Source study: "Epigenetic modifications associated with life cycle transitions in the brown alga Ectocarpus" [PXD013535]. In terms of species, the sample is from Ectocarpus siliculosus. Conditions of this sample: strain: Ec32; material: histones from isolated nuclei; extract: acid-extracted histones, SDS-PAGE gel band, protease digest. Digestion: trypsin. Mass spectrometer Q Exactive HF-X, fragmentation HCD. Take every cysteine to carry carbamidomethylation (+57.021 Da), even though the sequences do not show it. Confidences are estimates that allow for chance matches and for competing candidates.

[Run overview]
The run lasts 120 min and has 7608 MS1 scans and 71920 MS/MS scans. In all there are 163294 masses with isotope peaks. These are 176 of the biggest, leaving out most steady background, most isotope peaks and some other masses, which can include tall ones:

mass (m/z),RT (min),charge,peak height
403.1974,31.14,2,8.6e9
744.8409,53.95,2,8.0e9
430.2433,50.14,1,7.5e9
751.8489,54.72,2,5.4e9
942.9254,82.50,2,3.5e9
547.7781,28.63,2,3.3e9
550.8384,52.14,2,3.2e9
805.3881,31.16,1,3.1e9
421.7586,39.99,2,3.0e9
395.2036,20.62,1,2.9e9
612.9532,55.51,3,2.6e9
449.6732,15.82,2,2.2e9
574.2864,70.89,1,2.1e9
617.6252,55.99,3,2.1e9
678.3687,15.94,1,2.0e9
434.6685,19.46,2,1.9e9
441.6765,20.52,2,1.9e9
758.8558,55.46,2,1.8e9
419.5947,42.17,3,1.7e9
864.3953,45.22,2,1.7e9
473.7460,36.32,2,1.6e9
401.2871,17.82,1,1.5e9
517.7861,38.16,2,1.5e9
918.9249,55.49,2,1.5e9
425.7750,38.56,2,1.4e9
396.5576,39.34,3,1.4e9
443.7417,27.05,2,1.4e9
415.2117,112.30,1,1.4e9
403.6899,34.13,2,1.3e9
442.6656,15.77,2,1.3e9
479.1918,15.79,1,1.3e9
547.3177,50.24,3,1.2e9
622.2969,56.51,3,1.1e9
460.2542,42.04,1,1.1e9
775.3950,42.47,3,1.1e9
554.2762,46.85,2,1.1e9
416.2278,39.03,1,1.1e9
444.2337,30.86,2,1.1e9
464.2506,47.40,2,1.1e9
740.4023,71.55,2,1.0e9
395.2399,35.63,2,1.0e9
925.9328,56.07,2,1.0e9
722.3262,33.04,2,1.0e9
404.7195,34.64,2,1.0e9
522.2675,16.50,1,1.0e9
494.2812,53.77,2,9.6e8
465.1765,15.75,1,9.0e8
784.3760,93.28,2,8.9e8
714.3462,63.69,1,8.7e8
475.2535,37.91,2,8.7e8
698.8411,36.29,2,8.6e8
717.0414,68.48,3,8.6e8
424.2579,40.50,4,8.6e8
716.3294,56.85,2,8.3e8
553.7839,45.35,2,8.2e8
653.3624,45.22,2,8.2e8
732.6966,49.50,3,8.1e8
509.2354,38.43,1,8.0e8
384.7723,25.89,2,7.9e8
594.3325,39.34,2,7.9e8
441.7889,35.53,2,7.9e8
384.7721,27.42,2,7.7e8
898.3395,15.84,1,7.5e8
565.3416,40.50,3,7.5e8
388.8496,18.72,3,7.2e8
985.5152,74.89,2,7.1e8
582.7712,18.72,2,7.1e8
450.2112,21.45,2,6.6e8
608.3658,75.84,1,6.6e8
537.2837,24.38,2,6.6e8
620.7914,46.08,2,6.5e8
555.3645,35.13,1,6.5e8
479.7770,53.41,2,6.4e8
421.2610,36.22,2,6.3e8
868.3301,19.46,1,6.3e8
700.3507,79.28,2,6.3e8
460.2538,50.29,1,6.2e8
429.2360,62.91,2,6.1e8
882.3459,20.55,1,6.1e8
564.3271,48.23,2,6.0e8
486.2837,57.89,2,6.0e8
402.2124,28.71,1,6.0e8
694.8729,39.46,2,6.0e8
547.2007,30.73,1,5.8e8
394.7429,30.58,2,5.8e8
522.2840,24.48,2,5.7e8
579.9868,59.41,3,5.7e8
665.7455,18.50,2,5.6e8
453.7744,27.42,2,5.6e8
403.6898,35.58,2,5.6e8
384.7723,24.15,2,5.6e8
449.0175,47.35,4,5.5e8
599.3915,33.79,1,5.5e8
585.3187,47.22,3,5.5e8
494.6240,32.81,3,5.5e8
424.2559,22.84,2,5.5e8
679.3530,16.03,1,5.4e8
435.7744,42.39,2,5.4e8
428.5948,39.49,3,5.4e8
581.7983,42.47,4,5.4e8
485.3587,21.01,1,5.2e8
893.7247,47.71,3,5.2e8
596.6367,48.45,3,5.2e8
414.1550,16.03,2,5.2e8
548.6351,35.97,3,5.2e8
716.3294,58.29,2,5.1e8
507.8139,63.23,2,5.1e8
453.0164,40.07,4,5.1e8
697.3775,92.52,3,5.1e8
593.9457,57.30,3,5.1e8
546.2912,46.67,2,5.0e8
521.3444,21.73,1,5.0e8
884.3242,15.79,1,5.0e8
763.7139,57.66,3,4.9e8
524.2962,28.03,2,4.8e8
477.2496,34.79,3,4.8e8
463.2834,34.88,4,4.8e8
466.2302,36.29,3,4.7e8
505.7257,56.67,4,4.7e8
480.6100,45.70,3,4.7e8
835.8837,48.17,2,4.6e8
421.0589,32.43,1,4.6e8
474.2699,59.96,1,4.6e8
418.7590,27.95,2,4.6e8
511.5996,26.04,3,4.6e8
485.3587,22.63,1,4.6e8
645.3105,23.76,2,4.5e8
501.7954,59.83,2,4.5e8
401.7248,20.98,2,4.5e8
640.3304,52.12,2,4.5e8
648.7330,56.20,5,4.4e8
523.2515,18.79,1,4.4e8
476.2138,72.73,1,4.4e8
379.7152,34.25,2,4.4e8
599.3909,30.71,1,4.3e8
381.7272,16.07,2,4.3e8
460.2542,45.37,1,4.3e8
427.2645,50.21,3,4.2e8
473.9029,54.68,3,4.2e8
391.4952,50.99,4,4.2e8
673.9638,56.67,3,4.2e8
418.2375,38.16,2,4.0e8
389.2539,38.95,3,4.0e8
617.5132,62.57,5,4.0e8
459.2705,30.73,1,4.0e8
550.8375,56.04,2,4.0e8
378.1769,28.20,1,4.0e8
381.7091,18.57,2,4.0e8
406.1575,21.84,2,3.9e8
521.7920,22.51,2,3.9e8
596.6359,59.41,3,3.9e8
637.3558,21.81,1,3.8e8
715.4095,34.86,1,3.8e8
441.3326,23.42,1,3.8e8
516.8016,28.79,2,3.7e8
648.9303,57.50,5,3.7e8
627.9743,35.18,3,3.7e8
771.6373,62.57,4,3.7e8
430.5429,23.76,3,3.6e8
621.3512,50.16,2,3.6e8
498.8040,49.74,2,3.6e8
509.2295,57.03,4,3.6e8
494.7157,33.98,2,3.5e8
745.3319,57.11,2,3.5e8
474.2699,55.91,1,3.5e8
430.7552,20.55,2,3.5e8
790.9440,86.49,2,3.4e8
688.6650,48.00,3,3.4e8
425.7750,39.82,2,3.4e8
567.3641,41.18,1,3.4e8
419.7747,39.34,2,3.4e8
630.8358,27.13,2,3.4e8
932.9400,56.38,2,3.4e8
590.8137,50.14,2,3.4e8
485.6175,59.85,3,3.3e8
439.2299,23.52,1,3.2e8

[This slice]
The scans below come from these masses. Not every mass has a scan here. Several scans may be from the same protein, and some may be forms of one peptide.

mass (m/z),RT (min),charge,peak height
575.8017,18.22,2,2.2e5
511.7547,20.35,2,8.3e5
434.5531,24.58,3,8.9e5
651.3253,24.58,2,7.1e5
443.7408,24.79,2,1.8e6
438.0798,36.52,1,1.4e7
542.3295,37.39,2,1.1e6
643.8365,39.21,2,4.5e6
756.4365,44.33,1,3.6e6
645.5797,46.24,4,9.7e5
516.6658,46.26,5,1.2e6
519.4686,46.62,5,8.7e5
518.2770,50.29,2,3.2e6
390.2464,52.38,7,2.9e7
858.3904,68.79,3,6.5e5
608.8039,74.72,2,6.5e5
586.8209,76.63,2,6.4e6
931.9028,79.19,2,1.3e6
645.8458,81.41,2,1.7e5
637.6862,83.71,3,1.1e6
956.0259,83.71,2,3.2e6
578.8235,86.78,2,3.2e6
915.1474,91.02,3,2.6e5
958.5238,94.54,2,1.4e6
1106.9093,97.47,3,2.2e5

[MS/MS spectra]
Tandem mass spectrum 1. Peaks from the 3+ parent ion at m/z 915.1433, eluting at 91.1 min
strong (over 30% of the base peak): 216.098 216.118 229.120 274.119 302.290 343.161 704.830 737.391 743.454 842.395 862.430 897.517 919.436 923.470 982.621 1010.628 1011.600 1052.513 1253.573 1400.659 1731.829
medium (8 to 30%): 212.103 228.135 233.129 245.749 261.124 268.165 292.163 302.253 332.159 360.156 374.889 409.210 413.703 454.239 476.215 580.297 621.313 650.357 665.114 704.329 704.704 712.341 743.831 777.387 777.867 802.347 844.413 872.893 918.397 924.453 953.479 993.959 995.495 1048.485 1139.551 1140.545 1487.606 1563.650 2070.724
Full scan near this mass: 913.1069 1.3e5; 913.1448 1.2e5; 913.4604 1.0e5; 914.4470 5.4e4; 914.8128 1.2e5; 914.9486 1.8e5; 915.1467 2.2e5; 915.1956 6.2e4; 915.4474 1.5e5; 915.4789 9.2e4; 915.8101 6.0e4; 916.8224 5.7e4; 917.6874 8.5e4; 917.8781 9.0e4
Possible peptides: no confident match

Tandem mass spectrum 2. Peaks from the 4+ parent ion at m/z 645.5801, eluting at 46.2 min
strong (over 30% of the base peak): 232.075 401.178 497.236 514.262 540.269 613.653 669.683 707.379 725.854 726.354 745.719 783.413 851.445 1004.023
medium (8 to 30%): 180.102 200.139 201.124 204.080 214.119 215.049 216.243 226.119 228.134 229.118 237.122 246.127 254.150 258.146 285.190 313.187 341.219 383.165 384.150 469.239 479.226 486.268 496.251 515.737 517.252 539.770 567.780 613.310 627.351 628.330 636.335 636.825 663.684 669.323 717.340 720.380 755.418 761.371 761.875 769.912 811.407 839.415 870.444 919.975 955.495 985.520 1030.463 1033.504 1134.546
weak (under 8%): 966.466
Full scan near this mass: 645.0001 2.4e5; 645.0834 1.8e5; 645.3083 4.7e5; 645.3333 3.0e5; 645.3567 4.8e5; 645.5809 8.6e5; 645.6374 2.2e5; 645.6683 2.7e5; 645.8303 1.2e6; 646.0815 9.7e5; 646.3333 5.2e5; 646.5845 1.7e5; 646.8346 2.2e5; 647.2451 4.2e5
Possible peptides:
  ACIDIPAHYVCVATGSRPNRPPK (0.90)
From: Soluble pyridine nucleotide transhydrogenase (Esi_0014_0002, D8LER9)
Annotation: 669.683 y(18)(3+) | 232.075 b(2) | 783.413 y(21)(3+) | 851.445 y(15)(2+) | 1004.023 y(18)(2+) | 707.379 y(19)(3+) | 613.653 y(16)(3+) | 745.719 y(20)(3+) | 769.912 y(14)(2+) | 720.380 y(13)(2+) | 204.080 a(2) | 919.975 y(16)(2+) | 955.495 y(17)(2+) | 341.219 y(3)

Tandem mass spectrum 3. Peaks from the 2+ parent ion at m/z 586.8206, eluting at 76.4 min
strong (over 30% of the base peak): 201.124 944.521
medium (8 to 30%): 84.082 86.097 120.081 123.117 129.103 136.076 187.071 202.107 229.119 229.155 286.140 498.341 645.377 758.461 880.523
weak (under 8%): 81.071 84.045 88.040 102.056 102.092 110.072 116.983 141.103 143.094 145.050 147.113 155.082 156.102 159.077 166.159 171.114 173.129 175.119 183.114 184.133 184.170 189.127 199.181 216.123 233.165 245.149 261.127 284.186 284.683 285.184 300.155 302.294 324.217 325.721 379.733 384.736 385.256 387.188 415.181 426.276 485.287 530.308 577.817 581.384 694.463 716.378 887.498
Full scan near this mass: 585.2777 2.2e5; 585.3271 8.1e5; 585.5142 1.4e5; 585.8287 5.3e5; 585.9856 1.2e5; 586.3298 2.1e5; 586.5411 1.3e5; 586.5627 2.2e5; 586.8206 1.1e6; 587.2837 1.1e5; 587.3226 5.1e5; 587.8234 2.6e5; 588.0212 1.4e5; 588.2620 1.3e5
Possible peptides:
  DIGELM(+15.99)LRPL (0.99)
From: N/a (Esi_0071_0117, D7G662)
Annotation: 201.124 a(2) | 944.521 y(8) | 86.097 immonium L/I | 880.523 y(8)-CH4SO | 229.119 b(2) | 229.155 y(2) | 758.461 y(6) | 645.377 y(5) | 498.341 y(4) | 187.071 int GE | 286.140 b(3) | 385.256 y(3) | 694.463 y(6)-CH4SO | 379.733 y(6)(2+) | 300.155 int IGE | 415.181 b(4) | 159.077 int GE-CO | 530.308 int LM(+15.99)LR | 102.056 immonium E | 887.498 y(7) | 171.114 int IG | 84.045 immonium E-H2O | 261.127 int LM(+15.99) | 88.040 a(1) | 387.188 a(4) | 577.817 parent-H2O(2+)

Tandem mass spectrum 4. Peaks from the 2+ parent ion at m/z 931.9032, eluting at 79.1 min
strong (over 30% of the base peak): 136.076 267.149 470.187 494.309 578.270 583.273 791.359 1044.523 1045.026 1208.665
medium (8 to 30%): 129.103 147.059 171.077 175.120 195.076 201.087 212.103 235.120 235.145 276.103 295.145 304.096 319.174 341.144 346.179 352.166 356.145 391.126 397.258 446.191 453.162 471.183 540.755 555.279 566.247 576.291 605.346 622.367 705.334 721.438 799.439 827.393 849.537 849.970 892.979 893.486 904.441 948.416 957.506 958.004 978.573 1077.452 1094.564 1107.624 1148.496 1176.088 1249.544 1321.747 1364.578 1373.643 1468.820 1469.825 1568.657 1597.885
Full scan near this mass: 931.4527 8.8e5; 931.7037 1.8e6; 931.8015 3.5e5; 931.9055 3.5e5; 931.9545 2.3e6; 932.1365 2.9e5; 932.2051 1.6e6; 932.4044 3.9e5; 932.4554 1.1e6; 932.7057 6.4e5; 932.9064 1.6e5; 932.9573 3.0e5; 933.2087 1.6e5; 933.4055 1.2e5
Possible peptides:
  FFGFDTAENEEAWGSR (0.99)
From: N/a (Esi_0071_0117, D7G662)
Annotation: 267.149 a(2) | 1364.578 y(12) | 352.166 b(3) | 566.247 y(10)-NH3(2+) | 295.145 b(2) | 1148.496 y(10) | 1077.452 y(9) | 1249.544 y(11) | 948.416 y(8) | 1568.657 y(14) | 319.174 y(3) | 705.334 y(6) | 175.120 y(1) | 576.291 y(5)

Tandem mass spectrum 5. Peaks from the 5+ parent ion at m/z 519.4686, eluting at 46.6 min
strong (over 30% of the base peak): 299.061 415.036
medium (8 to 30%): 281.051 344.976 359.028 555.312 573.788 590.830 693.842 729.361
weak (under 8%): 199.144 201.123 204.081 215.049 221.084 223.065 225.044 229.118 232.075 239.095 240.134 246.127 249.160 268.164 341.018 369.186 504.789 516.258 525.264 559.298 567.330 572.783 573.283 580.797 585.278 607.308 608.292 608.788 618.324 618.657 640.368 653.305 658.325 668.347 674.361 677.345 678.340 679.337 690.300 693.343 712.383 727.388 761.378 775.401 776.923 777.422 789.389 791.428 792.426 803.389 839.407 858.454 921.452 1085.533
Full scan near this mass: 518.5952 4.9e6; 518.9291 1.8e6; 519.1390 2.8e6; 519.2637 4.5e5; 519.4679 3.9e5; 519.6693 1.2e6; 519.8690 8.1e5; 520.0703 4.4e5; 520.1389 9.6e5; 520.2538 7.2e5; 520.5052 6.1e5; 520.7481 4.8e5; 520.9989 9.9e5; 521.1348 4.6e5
Possible peptides:
  ACIDIPAHYVCVATGSR(+14.02)PNRPPK (0.45)
  ACIDIPAHYVCVATGSRPNR(+14.02)PPK (0.40)
The site of the modification is ambiguous.
From: Soluble pyridine nucleotide transhydrogenase (Esi_0014_0002, D8LER9)
Annotation under the best match: 674.361 y(18)(3+) | 232.075 b(2) | 618.657 y(16)(3+)+i | 858.454 y(15)(2+) | 727.388 y(13)(2+) | 618.324 y(16)(3+) | 777.422 y(14)(2+)+i | 776.923 y(14)(2+) | 204.081 a(2)

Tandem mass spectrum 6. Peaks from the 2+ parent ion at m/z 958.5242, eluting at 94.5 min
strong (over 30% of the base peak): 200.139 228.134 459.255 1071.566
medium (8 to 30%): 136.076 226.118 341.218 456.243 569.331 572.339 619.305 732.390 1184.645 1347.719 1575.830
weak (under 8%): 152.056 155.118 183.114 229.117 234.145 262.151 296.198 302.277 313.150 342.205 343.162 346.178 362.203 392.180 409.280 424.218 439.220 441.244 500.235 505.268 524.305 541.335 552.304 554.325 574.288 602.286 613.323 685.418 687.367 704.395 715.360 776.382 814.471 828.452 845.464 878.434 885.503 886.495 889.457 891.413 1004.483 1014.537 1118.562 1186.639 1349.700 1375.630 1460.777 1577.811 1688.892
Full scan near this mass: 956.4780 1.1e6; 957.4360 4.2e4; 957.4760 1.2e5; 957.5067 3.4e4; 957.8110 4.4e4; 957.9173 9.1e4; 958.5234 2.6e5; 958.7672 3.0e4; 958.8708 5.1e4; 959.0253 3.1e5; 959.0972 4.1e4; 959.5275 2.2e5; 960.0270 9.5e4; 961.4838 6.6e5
Possible peptides:
  NLIDLYIGEAEILPQSK (0.99)
From: Soluble pyridine nucleotide transhydrogenase (Esi_0014_0002, D8LER9)
Annotation: 459.255 y(4) | 1071.566 y(10) | 200.139 a(2) | 228.134 b(2) | 456.243 b(4) | 572.339 y(5) | 1184.645 y(11) | 341.218 b(3) | 1347.719 y(12) | 1575.830 y(14) | 732.390 b(6) | 569.331 b(5) | 226.118 int PQ | 136.076 immonium Y | 885.503 y(8) | 234.145 y(2) | 685.418 y(6) | 392.180 int DLY | 814.471 y(7) | 1014.537 y(9) | 505.268 int IDLY | 1460.777 y(13) | 441.244 y(4)-H2O | 439.220 b(4)-NH3 | 715.360 b(6)-NH3 | 845.464 b(7) | 313.150 int PQS | 552.304 b(5)-NH3 | 541.335 a(5) | 229.117 int ID | 828.452 b(7)-NH3 | 362.203 y(3) | 554.325 y(5)-H2O | 1688.892 y(15) | 704.395 a(6)

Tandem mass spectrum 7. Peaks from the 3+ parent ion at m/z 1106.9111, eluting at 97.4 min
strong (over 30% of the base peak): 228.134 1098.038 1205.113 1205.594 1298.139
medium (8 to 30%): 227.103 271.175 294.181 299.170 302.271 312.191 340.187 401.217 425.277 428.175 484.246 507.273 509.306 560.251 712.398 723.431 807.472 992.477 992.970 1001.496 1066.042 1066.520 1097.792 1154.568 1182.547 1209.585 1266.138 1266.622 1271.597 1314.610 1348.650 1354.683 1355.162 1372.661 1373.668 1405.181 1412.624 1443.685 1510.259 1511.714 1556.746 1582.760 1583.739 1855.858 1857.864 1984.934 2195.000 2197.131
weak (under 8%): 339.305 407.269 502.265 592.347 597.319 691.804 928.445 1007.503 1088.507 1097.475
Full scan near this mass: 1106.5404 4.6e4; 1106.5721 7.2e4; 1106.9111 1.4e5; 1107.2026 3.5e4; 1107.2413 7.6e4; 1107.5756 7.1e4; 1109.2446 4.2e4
Possible peptides:
  VAGAPLTLWTIPEISSVGLTEEQAFAEGM(+15.99)RK as its M+1 isotope (0.90)
From: Soluble pyridine nucleotide transhydrogenase (Esi_0014_0002, D8LER9)
Annotation: 1098.038 y(20)(2+) | 1298.139 y(23)(2+) | 228.134 b(3) | 1205.113 y(22)(2+) | 1582.760 y(14) | 1154.568 y(21)(2+) | 294.181 int PLT-H2O | 312.191 int PLT | 299.170 b(4) | 1510.259 y(27)(2+) | 1412.624 y(12) | 712.398 int PLTLWT | 1405.181 y(25)(2+) | 271.175 a(4) | 1354.683 y(24)(2+) | 1182.547 y(10) | 425.277 int PLTL | 1855.858 y(17) | 1266.138 y(23)-CH4SO(2+) | 507.273 y(4) | 1348.650 y(12)-CH4SO | 723.431 b(8) | 401.217 int TLW | 340.187 int IPE | 509.306 b(6) | 592.347 b(7)-H2O | 928.445 y(17)(2+) | 502.265 int TLWT

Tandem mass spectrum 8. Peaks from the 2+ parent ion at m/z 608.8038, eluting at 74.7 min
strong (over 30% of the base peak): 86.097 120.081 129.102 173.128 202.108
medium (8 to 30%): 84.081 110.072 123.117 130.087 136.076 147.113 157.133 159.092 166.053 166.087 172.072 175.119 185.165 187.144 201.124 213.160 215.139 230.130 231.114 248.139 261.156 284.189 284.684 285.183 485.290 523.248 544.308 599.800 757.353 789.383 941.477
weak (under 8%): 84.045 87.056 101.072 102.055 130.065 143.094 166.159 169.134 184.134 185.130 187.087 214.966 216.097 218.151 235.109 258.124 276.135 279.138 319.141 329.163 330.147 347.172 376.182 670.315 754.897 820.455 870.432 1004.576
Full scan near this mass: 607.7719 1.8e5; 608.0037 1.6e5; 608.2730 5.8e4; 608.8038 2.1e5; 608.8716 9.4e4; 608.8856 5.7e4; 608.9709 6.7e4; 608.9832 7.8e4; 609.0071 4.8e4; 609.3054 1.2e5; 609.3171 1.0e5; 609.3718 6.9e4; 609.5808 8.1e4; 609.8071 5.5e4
Possible peptides:
  QFAISFFDNK (0.99)
From: N/a (Esi_0071_0117, D7G662)
Annotation: 86.097 immonium L/I | 120.081 immonium F | 129.102 y(1)-H2O | 757.353 y(6) | 147.113 y(1) | 84.081 immonium K-NH3 | 261.156 y(2) | 599.800 parent-H2O(2+) | 248.139 a(2) | 130.087 y(1)-NH3 | 523.248 y(4) | 941.477 y(8) | 87.056 immonium N | 84.045 immonium Q-NH3 | 376.182 y(3) | 101.072 a(1) | 670.315 y(5) | 329.163 b(3)-H2O | 276.135 b(2) | 330.147 b(3)-NH3 | 347.172 b(3) | 258.124 b(2)-H2O | 870.432 y(7)

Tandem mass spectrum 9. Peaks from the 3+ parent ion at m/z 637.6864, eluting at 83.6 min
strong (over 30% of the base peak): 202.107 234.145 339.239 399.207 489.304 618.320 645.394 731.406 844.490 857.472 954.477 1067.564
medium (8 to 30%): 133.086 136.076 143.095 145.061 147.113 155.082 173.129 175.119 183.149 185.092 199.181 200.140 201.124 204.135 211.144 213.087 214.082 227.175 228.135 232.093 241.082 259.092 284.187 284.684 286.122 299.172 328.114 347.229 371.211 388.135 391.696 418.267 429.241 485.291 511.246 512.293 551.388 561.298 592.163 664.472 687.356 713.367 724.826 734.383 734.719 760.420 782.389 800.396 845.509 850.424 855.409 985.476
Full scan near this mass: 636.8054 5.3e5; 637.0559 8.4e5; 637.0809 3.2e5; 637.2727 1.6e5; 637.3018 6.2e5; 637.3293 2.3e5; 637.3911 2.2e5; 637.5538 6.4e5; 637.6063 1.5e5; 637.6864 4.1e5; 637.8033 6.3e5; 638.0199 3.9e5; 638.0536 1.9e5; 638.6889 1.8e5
Possible peptides:
  (+42.01)-SEEEPLKVILLGNSGVGK (0.99)
From: Rab11D, RAB family GTPase (Rab11D, D8LCK0)
Annotation: 618.320 y(7) | 954.477 b(8) | 731.406 y(8) | 844.490 y(9) | 339.239 int PLK | 1067.564 b(9) | 147.113 y(1) | 204.135 y(2) | 241.082 b(2)-H2O | 664.472 int PLKVIL | 259.092 b(2) | 561.298 y(6) | 388.135 b(3) | 429.241 y(5)-H2O | 551.388 int PLKVI | 855.409 b(7)

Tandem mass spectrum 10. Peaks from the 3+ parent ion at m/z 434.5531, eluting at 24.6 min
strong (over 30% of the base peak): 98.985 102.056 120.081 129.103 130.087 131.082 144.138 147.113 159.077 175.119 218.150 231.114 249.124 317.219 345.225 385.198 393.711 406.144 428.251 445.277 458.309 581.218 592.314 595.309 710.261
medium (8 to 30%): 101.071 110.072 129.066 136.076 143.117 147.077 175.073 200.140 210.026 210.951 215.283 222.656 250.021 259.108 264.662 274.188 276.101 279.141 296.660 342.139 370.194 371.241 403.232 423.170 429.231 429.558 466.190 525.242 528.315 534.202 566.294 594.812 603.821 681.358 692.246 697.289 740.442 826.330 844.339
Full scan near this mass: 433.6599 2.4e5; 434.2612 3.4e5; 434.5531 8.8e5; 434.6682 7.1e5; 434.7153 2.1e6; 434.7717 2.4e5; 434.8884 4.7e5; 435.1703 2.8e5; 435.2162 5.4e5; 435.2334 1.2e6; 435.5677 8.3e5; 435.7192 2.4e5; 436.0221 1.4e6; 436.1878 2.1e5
Possible peptides:
  EERQN(+0.98)GEIAVR (0.70)
From: Soluble pyridine nucleotide transhydrogenase (Esi_0014_0002, D8LER9), if the peptide is right
Annotation: 345.225 y(3) | 175.119 y(1) | 102.056 a(1) | 458.309 y(4) | 274.188 y(2) | 697.289 b(6)-H2O | 826.330 b(7)-H2O | 101.071 immonium Q | 844.339 b(7) | 525.242 b(4)-H2O

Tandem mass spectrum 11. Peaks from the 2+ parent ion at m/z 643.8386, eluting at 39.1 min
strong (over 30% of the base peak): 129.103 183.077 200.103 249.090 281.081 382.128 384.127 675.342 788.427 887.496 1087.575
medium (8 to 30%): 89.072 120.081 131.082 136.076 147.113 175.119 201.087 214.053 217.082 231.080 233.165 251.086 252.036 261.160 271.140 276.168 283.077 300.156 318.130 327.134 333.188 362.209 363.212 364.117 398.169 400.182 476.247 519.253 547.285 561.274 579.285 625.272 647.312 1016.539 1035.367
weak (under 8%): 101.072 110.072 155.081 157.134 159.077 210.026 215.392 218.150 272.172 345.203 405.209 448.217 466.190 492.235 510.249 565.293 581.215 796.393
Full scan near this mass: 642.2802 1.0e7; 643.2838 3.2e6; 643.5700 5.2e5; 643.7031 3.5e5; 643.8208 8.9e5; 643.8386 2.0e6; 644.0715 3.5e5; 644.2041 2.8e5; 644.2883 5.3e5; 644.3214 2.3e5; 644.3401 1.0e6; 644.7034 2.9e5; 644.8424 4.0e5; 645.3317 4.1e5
Possible peptides:
  AQAEVLQAAETR (0.99)
From: Soluble pyridine nucleotide transhydrogenase (Esi_0014_0002, D8LER9)
Annotation: 200.103 b(2) | 1087.575 y(10) | 788.427 y(7) | 183.077 b(2)-NH3 | 887.496 y(8) | 675.342 y(6) | 271.140 b(3) | 1016.539 y(9) | 547.285 y(5) | 175.119 y(1) | 400.182 b(4) | 276.168 y(2) | 476.247 y(4) | 300.156 int AEV | 101.072 immonium Q | 405.209 y(3)

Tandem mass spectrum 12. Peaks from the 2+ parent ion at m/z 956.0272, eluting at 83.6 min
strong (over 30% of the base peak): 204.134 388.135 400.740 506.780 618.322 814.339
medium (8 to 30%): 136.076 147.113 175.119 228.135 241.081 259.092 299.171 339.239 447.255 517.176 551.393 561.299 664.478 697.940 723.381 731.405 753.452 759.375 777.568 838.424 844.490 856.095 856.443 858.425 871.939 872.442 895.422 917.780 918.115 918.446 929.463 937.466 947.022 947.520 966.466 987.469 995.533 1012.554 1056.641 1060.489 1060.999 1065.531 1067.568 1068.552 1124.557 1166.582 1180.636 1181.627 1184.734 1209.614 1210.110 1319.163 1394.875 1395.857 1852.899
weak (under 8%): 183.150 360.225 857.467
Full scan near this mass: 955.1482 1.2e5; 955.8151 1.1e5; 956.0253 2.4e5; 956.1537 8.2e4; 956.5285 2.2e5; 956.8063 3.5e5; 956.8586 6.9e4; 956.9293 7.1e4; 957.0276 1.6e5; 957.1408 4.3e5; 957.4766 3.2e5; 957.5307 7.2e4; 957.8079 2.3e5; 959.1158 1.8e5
The same neutral mass as scan 9, at another charge and at about the same time. The peaks in common include scan 9's b(3), b(9), y(1), y(2), y(6), y(7), y(8) and y(9).
Possible peptides:
  (+42.01)-SEEEPLKVILLGNSGVGK (0.99)
From: Rab11D, RAB family GTPase (Rab11D, D8LCK0)
Annotation: 618.322 y(7) | 204.134 y(2) | 388.135 b(3) | 259.092 b(2) | 844.490 y(9) | 1056.641 y(11) | 1394.875 y(14) | 947.520 parent-NH3(2+) | 241.081 b(2)-H2O | 697.940 y(14)(2+) | 339.239 int PLK | 731.405 y(8) | 517.176 b(4) | 447.255 y(5) | 947.022 parent-H2O(2+) | 1067.568 b(9) | 147.113 y(1) | 664.478 int PLKVIL | 1184.734 y(12) | 1180.636 b(10) | 551.393 int PLKVI | 561.299 y(6) | 753.452 y(15)-H2O(2+) | 360.225 y(4)

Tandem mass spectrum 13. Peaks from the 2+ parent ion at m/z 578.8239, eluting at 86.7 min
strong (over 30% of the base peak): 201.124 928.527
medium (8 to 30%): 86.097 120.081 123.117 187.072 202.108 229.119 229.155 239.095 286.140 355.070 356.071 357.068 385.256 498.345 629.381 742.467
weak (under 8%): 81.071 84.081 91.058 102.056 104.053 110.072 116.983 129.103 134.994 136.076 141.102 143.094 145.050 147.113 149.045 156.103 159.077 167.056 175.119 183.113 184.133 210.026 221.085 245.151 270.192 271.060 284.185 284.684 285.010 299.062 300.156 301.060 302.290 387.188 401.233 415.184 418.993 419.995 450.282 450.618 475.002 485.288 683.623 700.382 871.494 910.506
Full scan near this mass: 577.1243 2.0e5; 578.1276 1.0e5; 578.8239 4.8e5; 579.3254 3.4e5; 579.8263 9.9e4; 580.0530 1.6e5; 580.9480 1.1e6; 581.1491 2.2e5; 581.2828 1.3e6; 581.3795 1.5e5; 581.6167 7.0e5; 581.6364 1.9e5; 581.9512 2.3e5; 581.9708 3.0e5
Against scan 3, the neutral mass is about 15.99 Da lighter. Recurring here: that scan's b(2), b(3), b(4), y(2), y(3) and y(4). Moved by the same mass: scan 3's y(5) to 629.381, y(6) to 742.467, y(8) to 928.527.
Possible peptides:
  DIGELMLRPL (0.99)
From: N/a (Esi_0071_0117, D7G662)
Annotation: 201.124 a(2) | 928.527 y(8) | 742.467 y(6) | 629.381 y(5) | 229.119 b(2) | 86.097 immonium L/I | 229.155 y(2) | 498.345 y(4) | 286.140 b(3) | 385.256 y(3) | 187.072 int GE | 415.184 b(4) | 300.156 int IGE | 102.056 immonium E | 104.053 immonium M | 401.233 int MLR | 270.192 int LR | 387.188 a(4) | 159.077 int GE-CO

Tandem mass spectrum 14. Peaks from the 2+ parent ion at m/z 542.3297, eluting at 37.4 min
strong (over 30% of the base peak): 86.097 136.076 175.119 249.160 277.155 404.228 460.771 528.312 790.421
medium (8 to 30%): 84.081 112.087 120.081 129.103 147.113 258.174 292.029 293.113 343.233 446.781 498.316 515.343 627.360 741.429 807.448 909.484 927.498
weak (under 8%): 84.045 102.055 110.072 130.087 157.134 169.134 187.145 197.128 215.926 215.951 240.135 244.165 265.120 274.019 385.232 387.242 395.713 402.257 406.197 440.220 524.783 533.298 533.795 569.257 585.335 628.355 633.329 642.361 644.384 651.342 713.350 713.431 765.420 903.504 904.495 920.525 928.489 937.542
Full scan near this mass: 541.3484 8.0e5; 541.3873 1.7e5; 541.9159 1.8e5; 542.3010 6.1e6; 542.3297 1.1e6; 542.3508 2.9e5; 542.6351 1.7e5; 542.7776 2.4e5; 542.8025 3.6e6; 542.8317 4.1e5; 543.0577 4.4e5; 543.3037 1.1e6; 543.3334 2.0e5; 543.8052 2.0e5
Possible peptides:
  RITVDGVPVK (0.99)
From: Rab11D, RAB family GTPase (Rab11D, D8LCK0)
Annotation: 86.097 immonium L/I | 460.771 b(9)-NH3(2+) | 129.103 y(1)-H2O | 741.429 b(7) | 147.113 y(1) | 343.233 y(3) | 112.087 immonium R-NH3 | 84.081 immonium K-NH3 | 130.087 y(1)-NH3 | 642.361 b(6) | 585.335 b(5) | 713.431 y(7) | 920.525 b(9)-NH3 | 937.542 b(9)

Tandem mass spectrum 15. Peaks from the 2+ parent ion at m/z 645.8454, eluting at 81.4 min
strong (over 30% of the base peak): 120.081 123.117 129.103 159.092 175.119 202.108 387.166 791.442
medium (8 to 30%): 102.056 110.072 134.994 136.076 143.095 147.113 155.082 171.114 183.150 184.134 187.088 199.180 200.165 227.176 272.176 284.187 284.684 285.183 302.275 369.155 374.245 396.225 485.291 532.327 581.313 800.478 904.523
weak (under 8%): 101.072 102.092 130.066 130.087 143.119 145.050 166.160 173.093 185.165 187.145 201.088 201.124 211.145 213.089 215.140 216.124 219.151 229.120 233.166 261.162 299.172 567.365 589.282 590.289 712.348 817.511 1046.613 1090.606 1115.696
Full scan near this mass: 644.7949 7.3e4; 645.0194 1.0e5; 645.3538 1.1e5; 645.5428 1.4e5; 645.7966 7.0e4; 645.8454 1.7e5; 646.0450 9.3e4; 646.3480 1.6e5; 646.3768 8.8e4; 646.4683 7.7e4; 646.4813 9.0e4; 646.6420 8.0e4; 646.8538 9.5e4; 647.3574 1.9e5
Possible peptides:
  EAWLPLATSFR (0.99)
From: Acyl-CoA oxidase, partial (ACX, D7FYQ5)
Annotation: 791.442 y(7) | 159.092 immonium W | 120.081 immonium F | 175.119 y(1) | 387.166 b(3) | 369.155 b(3)-H2O | 904.523 y(8) | 396.225 y(7)(2+) | 102.056 a(1) | 173.093 a(2) | 1090.606 y(9) | 201.088 b(2)

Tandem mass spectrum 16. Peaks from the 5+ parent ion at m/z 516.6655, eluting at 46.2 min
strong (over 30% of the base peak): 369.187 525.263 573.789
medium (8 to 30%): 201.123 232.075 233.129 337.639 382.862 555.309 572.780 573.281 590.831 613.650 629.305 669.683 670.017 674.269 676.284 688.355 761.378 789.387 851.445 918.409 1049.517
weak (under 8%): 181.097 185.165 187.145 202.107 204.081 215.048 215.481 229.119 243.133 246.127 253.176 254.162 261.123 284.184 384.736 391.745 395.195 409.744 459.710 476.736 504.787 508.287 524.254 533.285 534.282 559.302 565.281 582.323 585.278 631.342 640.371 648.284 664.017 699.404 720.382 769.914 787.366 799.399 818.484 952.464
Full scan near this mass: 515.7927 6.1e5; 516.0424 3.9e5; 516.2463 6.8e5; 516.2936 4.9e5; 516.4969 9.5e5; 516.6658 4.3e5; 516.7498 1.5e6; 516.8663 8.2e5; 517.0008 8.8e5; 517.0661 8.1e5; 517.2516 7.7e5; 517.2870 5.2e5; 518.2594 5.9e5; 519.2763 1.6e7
Same neutral mass as scan 2, at another charge and at about the same time. Recurring here: scan 2's b(2), y(13)(2+), y(14)(2+), y(15)(2+), y(16)(3+) and y(18)(3+).
Possible peptides:
  ACIDIPAHYVCVATGSRPNRPPK (0.90)
From: Soluble pyridine nucleotide transhydrogenase (Esi_0014_0002, D8LER9)
Annotation: 555.309 y(10)(2+) | 670.017 y(18)(3+)+i | 590.831 y(11)(2+) | 669.683 y(18)(3+) | 232.075 b(2) | 851.445 y(15)(2+) | 613.650 y(16)(3+) | 504.787 y(9)(2+) | 769.914 y(14)(2+) | 720.382 y(13)(2+) | 582.323 y(11)-NH3(2+) | 640.371 y(12)(2+) | 204.081 a(2)

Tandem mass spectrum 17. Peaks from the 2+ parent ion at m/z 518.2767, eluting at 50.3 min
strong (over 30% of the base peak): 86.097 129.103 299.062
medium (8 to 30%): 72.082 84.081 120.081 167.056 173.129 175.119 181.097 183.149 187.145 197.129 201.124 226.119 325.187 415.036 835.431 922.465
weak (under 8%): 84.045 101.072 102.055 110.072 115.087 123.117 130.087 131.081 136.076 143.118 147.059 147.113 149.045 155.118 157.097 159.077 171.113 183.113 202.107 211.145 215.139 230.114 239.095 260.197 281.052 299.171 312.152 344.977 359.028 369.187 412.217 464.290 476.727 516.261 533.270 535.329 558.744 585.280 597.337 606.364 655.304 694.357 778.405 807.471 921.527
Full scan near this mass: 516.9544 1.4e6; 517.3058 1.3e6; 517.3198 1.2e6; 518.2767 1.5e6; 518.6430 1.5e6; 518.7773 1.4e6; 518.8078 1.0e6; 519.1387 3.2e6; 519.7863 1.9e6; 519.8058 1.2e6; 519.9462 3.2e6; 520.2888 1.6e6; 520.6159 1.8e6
Possible peptides:
  LSGGDAAGFLK (0.99)
From: Soluble pyridine nucleotide transhydrogenase (Esi_0014_0002, D8LER9)
Annotation: 86.097 immonium L/I | 129.103 y(1)-H2O | 173.129 a(2) | 835.431 y(9) | 201.124 b(2) | 84.081 immonium K-NH3 | 922.465 y(10) | 120.081 immonium F | 147.113 y(1) | 535.329 y(5) | 464.290 y(4) | 606.364 y(6) | 130.087 y(1)-NH3 | 183.113 b(2)-H2O | 260.197 y(2) | 778.405 y(8)

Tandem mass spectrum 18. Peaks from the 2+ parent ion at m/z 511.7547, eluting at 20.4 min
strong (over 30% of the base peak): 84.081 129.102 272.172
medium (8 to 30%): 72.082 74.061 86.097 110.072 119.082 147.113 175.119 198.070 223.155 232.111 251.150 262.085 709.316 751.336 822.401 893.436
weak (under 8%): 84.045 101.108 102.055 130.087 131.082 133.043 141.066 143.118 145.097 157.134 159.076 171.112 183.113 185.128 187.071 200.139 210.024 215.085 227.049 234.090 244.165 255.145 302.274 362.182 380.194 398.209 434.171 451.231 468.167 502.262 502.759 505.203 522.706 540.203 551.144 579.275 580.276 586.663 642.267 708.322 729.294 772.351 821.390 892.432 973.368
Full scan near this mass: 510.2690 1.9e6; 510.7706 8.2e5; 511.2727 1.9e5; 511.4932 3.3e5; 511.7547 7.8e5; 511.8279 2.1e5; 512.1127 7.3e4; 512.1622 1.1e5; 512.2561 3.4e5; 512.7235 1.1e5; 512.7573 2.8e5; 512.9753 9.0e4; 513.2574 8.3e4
Possible peptides:
  HLEANADPR (0.99)
From: Rab11D, RAB family GTPase (Rab11D, D8LCK0)
Annotation: 272.172 y(2) | 110.072 immonium H | 251.150 b(2) | 223.155 a(2) | 751.336 b(7) | 175.119 y(1) | 86.097 immonium L/I | 362.182 b(3)-H2O | 380.194 b(3) | 84.045 immonium E-H2O | 102.055 immonium E | 772.351 y(7) | 255.145 y(2)-NH3 | 451.231 b(4)

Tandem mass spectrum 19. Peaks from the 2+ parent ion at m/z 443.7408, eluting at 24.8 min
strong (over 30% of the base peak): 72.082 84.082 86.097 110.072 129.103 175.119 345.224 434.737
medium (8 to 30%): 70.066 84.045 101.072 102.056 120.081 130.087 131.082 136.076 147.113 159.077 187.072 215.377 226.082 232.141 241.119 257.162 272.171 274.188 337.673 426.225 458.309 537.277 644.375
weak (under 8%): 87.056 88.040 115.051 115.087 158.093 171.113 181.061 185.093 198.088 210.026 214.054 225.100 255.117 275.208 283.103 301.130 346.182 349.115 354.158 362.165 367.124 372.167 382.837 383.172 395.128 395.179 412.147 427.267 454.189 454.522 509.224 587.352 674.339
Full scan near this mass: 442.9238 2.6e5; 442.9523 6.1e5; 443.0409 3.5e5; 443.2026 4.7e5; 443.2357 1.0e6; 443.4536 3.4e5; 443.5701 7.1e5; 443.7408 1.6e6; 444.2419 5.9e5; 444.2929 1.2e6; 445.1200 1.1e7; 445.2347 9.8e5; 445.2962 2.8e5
Possible peptides:
  QNGEIAVR (0.99)
From: Soluble pyridine nucleotide transhydrogenase (Esi_0014_0002, D8LER9)
Annotation: 72.082 immonium V | 175.119 y(1) | 434.737 parent-H2O(2+) | 345.224 y(3) | 86.097 immonium L/I | 458.309 y(4) | 84.045 immonium E-H2O | 644.375 y(6) | 257.162 y(2)-NH3 | 226.082 b(2)-NH3 | 102.056 immonium E | 274.188 y(2) | 101.072 a(1) | 225.100 b(2)-H2O | 283.103 b(3)-NH3 | 158.093 y(1)-NH3 | 87.056 immonium N | 587.352 y(5) | 412.147 b(4)-NH3

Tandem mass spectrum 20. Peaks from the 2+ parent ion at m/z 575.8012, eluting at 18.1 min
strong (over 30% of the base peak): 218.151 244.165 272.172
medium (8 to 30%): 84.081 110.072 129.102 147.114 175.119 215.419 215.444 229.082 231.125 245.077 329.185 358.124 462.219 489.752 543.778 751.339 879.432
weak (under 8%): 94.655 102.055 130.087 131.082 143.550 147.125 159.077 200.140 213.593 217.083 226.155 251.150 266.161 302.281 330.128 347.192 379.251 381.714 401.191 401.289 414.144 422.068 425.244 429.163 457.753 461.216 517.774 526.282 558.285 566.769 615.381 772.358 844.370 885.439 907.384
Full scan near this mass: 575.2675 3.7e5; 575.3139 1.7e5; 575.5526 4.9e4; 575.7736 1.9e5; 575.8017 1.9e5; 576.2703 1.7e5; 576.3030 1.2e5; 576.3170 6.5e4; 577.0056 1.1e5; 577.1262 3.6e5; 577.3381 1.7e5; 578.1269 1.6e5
Compared with scan 18, this peptide measures about 128.09 Da heavier. The peaks in common include that scan's y(1), y(2) and y(7). Moved by the same mass: scan 18's b(7) to 879.432 (b(8) here).
Possible peptides:
  KHLEANADPR (0.65)
From: Rab11D, RAB family GTPase (Rab11D, D8LCK0), if the peptide is right
Annotation: 272.172 y(2) | 879.432 b(8) | 84.081 immonium K-NH3 | 175.119 y(1) | 110.072 immonium H | 885.439 y(8) | 347.192 b(6)(2+) | 266.161 b(2) | 772.358 y(7) | 102.055 immonium E

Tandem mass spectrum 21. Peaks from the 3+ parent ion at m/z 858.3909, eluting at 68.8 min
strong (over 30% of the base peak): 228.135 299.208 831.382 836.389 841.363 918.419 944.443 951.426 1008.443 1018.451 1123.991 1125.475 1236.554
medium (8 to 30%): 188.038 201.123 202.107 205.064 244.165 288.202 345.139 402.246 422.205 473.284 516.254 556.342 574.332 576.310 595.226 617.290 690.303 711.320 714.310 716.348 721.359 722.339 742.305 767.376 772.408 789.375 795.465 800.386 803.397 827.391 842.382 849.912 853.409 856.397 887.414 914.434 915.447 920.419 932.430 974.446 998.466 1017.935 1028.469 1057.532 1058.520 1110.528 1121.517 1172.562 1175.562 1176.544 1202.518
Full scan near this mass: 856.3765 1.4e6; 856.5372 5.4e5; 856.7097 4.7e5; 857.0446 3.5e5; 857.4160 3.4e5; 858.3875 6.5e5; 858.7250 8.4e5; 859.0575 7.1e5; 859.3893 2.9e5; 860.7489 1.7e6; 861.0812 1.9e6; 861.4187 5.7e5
Possible peptides:
  VAGVPDYREEWDQNSIYESMGK (0.90)
From: fructose-bisphosphatase (Esi_0062_0104, D8LR64)
Annotation: 1123.991 y(18)(2+) | 228.135 b(3) | 714.310 y(6) | 1017.935 y(16)(2+) | 914.434 y(8) | 827.391 y(7) | 422.205 y(4) | 1028.469 y(9)

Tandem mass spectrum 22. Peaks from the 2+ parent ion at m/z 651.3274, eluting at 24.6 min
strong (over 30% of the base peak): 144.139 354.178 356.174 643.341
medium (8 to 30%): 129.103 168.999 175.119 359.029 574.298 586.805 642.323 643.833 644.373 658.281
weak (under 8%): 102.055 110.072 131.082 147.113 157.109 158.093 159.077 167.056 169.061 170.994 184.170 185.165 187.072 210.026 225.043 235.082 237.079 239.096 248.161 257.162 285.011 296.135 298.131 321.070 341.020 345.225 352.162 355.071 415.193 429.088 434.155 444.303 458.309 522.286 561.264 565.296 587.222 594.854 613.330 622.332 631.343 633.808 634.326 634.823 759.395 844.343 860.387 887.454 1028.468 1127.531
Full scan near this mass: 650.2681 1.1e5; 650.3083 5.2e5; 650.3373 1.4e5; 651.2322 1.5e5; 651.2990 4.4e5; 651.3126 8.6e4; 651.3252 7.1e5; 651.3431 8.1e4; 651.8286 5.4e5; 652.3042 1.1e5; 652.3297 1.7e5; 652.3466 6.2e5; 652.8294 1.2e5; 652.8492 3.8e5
Relative to scan 19, the neutral mass is about 415.17 Da heavier. Recurring here: scan 19's y(1), y(3), y(4) and y(6).
Possible peptides:
  EERQN(+0.98)GEIAVR (0.98)
From: Soluble pyridine nucleotide transhydrogenase (Esi_0014_0002, D8LER9)
Annotation: 642.323 parent-H2O(2+) | 175.119 y(1) | 644.373 y(6) | 586.805 y(10)(2+) | 658.281 b(5) | 458.309 y(4) | 522.286 y(9)(2+) | 759.395 y(7) | 415.193 b(3) | 102.055 a(1) | 844.343 b(7) | 257.162 y(2)-NH3 | 345.225 y(3) | 887.454 y(8) | 1028.468 b(9) | 1127.531 b(10) | 158.093 y(1)-NH3 | 157.109 y(1)-H2O

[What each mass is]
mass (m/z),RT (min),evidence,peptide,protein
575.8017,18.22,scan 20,KHLEANADPR (uncertain),"Rab11D, if the peptide is right"
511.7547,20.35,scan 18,HLEANADPR,Rab11D
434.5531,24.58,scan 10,EERQN(+0.98)GEIAVR (uncertain),"Soluble pyridine nucleotide transhydrogenase (D8LER9), if the peptide is right"
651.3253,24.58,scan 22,EERQN(+0.98)GEIAVR,Soluble pyridine nucleotide transhydrogenase (D8LER9)
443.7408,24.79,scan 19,QNGEIAVR,Soluble pyridine nucleotide transhydrogenase (D8LER9)
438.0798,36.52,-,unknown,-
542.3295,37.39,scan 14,RITVDGVPVK,Rab11D
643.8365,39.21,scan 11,AQAEVLQAAETR,Soluble pyridine nucleotide transhydrogenase (D8LER9)
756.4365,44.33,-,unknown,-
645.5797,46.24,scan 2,ACIDIPAHYVCVATGSRPNRPPK,Soluble pyridine nucleotide transhydrogenase (D8LER9)
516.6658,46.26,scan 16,ACIDIPAHYVCVATGSRPNRPPK,Soluble pyridine nucleotide transhydrogenase (D8LER9)
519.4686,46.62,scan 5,ACIDIPAHYVCVATGSR(+14.02)PNRPPK (site uncertain),Soluble pyridine nucleotide transhydrogenase (D8LER9)
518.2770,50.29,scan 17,LSGGDAAGFLK,Soluble pyridine nucleotide transhydrogenase (D8LER9)
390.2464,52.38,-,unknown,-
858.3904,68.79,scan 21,VAGVPDYREEWDQNSIYESMGK,fructose-bisphosphatase (D8LR64)
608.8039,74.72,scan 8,QFAISFFDNK,N/a (D7G662)
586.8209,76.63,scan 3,DIGELM(+15.99)LRPL,N/a (D7G662)
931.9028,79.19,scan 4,FFGFDTAENEEAWGSR,N/a (D7G662)
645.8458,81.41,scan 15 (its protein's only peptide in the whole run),EAWLPLATSFR,ACX (rests on one peptide)
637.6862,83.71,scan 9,(+42.01)-SEEEPLKVILLGNSGVGK,Rab11D
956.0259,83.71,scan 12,(+42.01)-SEEEPLKVILLGNSGVGK,Rab11D
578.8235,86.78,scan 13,DIGELMLRPL,N/a (D7G662)
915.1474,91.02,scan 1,unknown,-
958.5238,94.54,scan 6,NLIDLYIGEAEILPQSK,Soluble pyridine nucleotide transhydrogenase (D8LER9)
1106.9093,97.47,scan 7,VAGAPLTLWTIPEISSVGLTEEQAFAEGM(+15.99)RK as its M+1 isotope,Soluble pyridine nucleotide transhydrogenase (D8LER9)

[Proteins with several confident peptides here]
- Scans 2, 5, 6, 7, 11, 16, 17, 19 and 22: 7 peptides of Soluble pyridine nucleotide transhydrogenase (Esi_0014_0002, D8LER9). These scans cover residues 11-22, 28-44, 48-58, 64-86, 317-347 and 369-379 of its 403 residues. Scan 10 may belong here too.
- Scans 3, 4, 8 and 13: 3 peptides of N/a (Esi_0071_0117, D7G662). These scans cover residues 201-216, 248-257 and 454-463 of its 463 residues.
- Scans 9, 12, 14 and 18: 3 peptides of Rab11D, RAB family GTPase (Rab11D, D8LCK0). These scans cover residues 2-19, 47-56 and 103-111 of its 144 residues. Scan 20 may belong here too.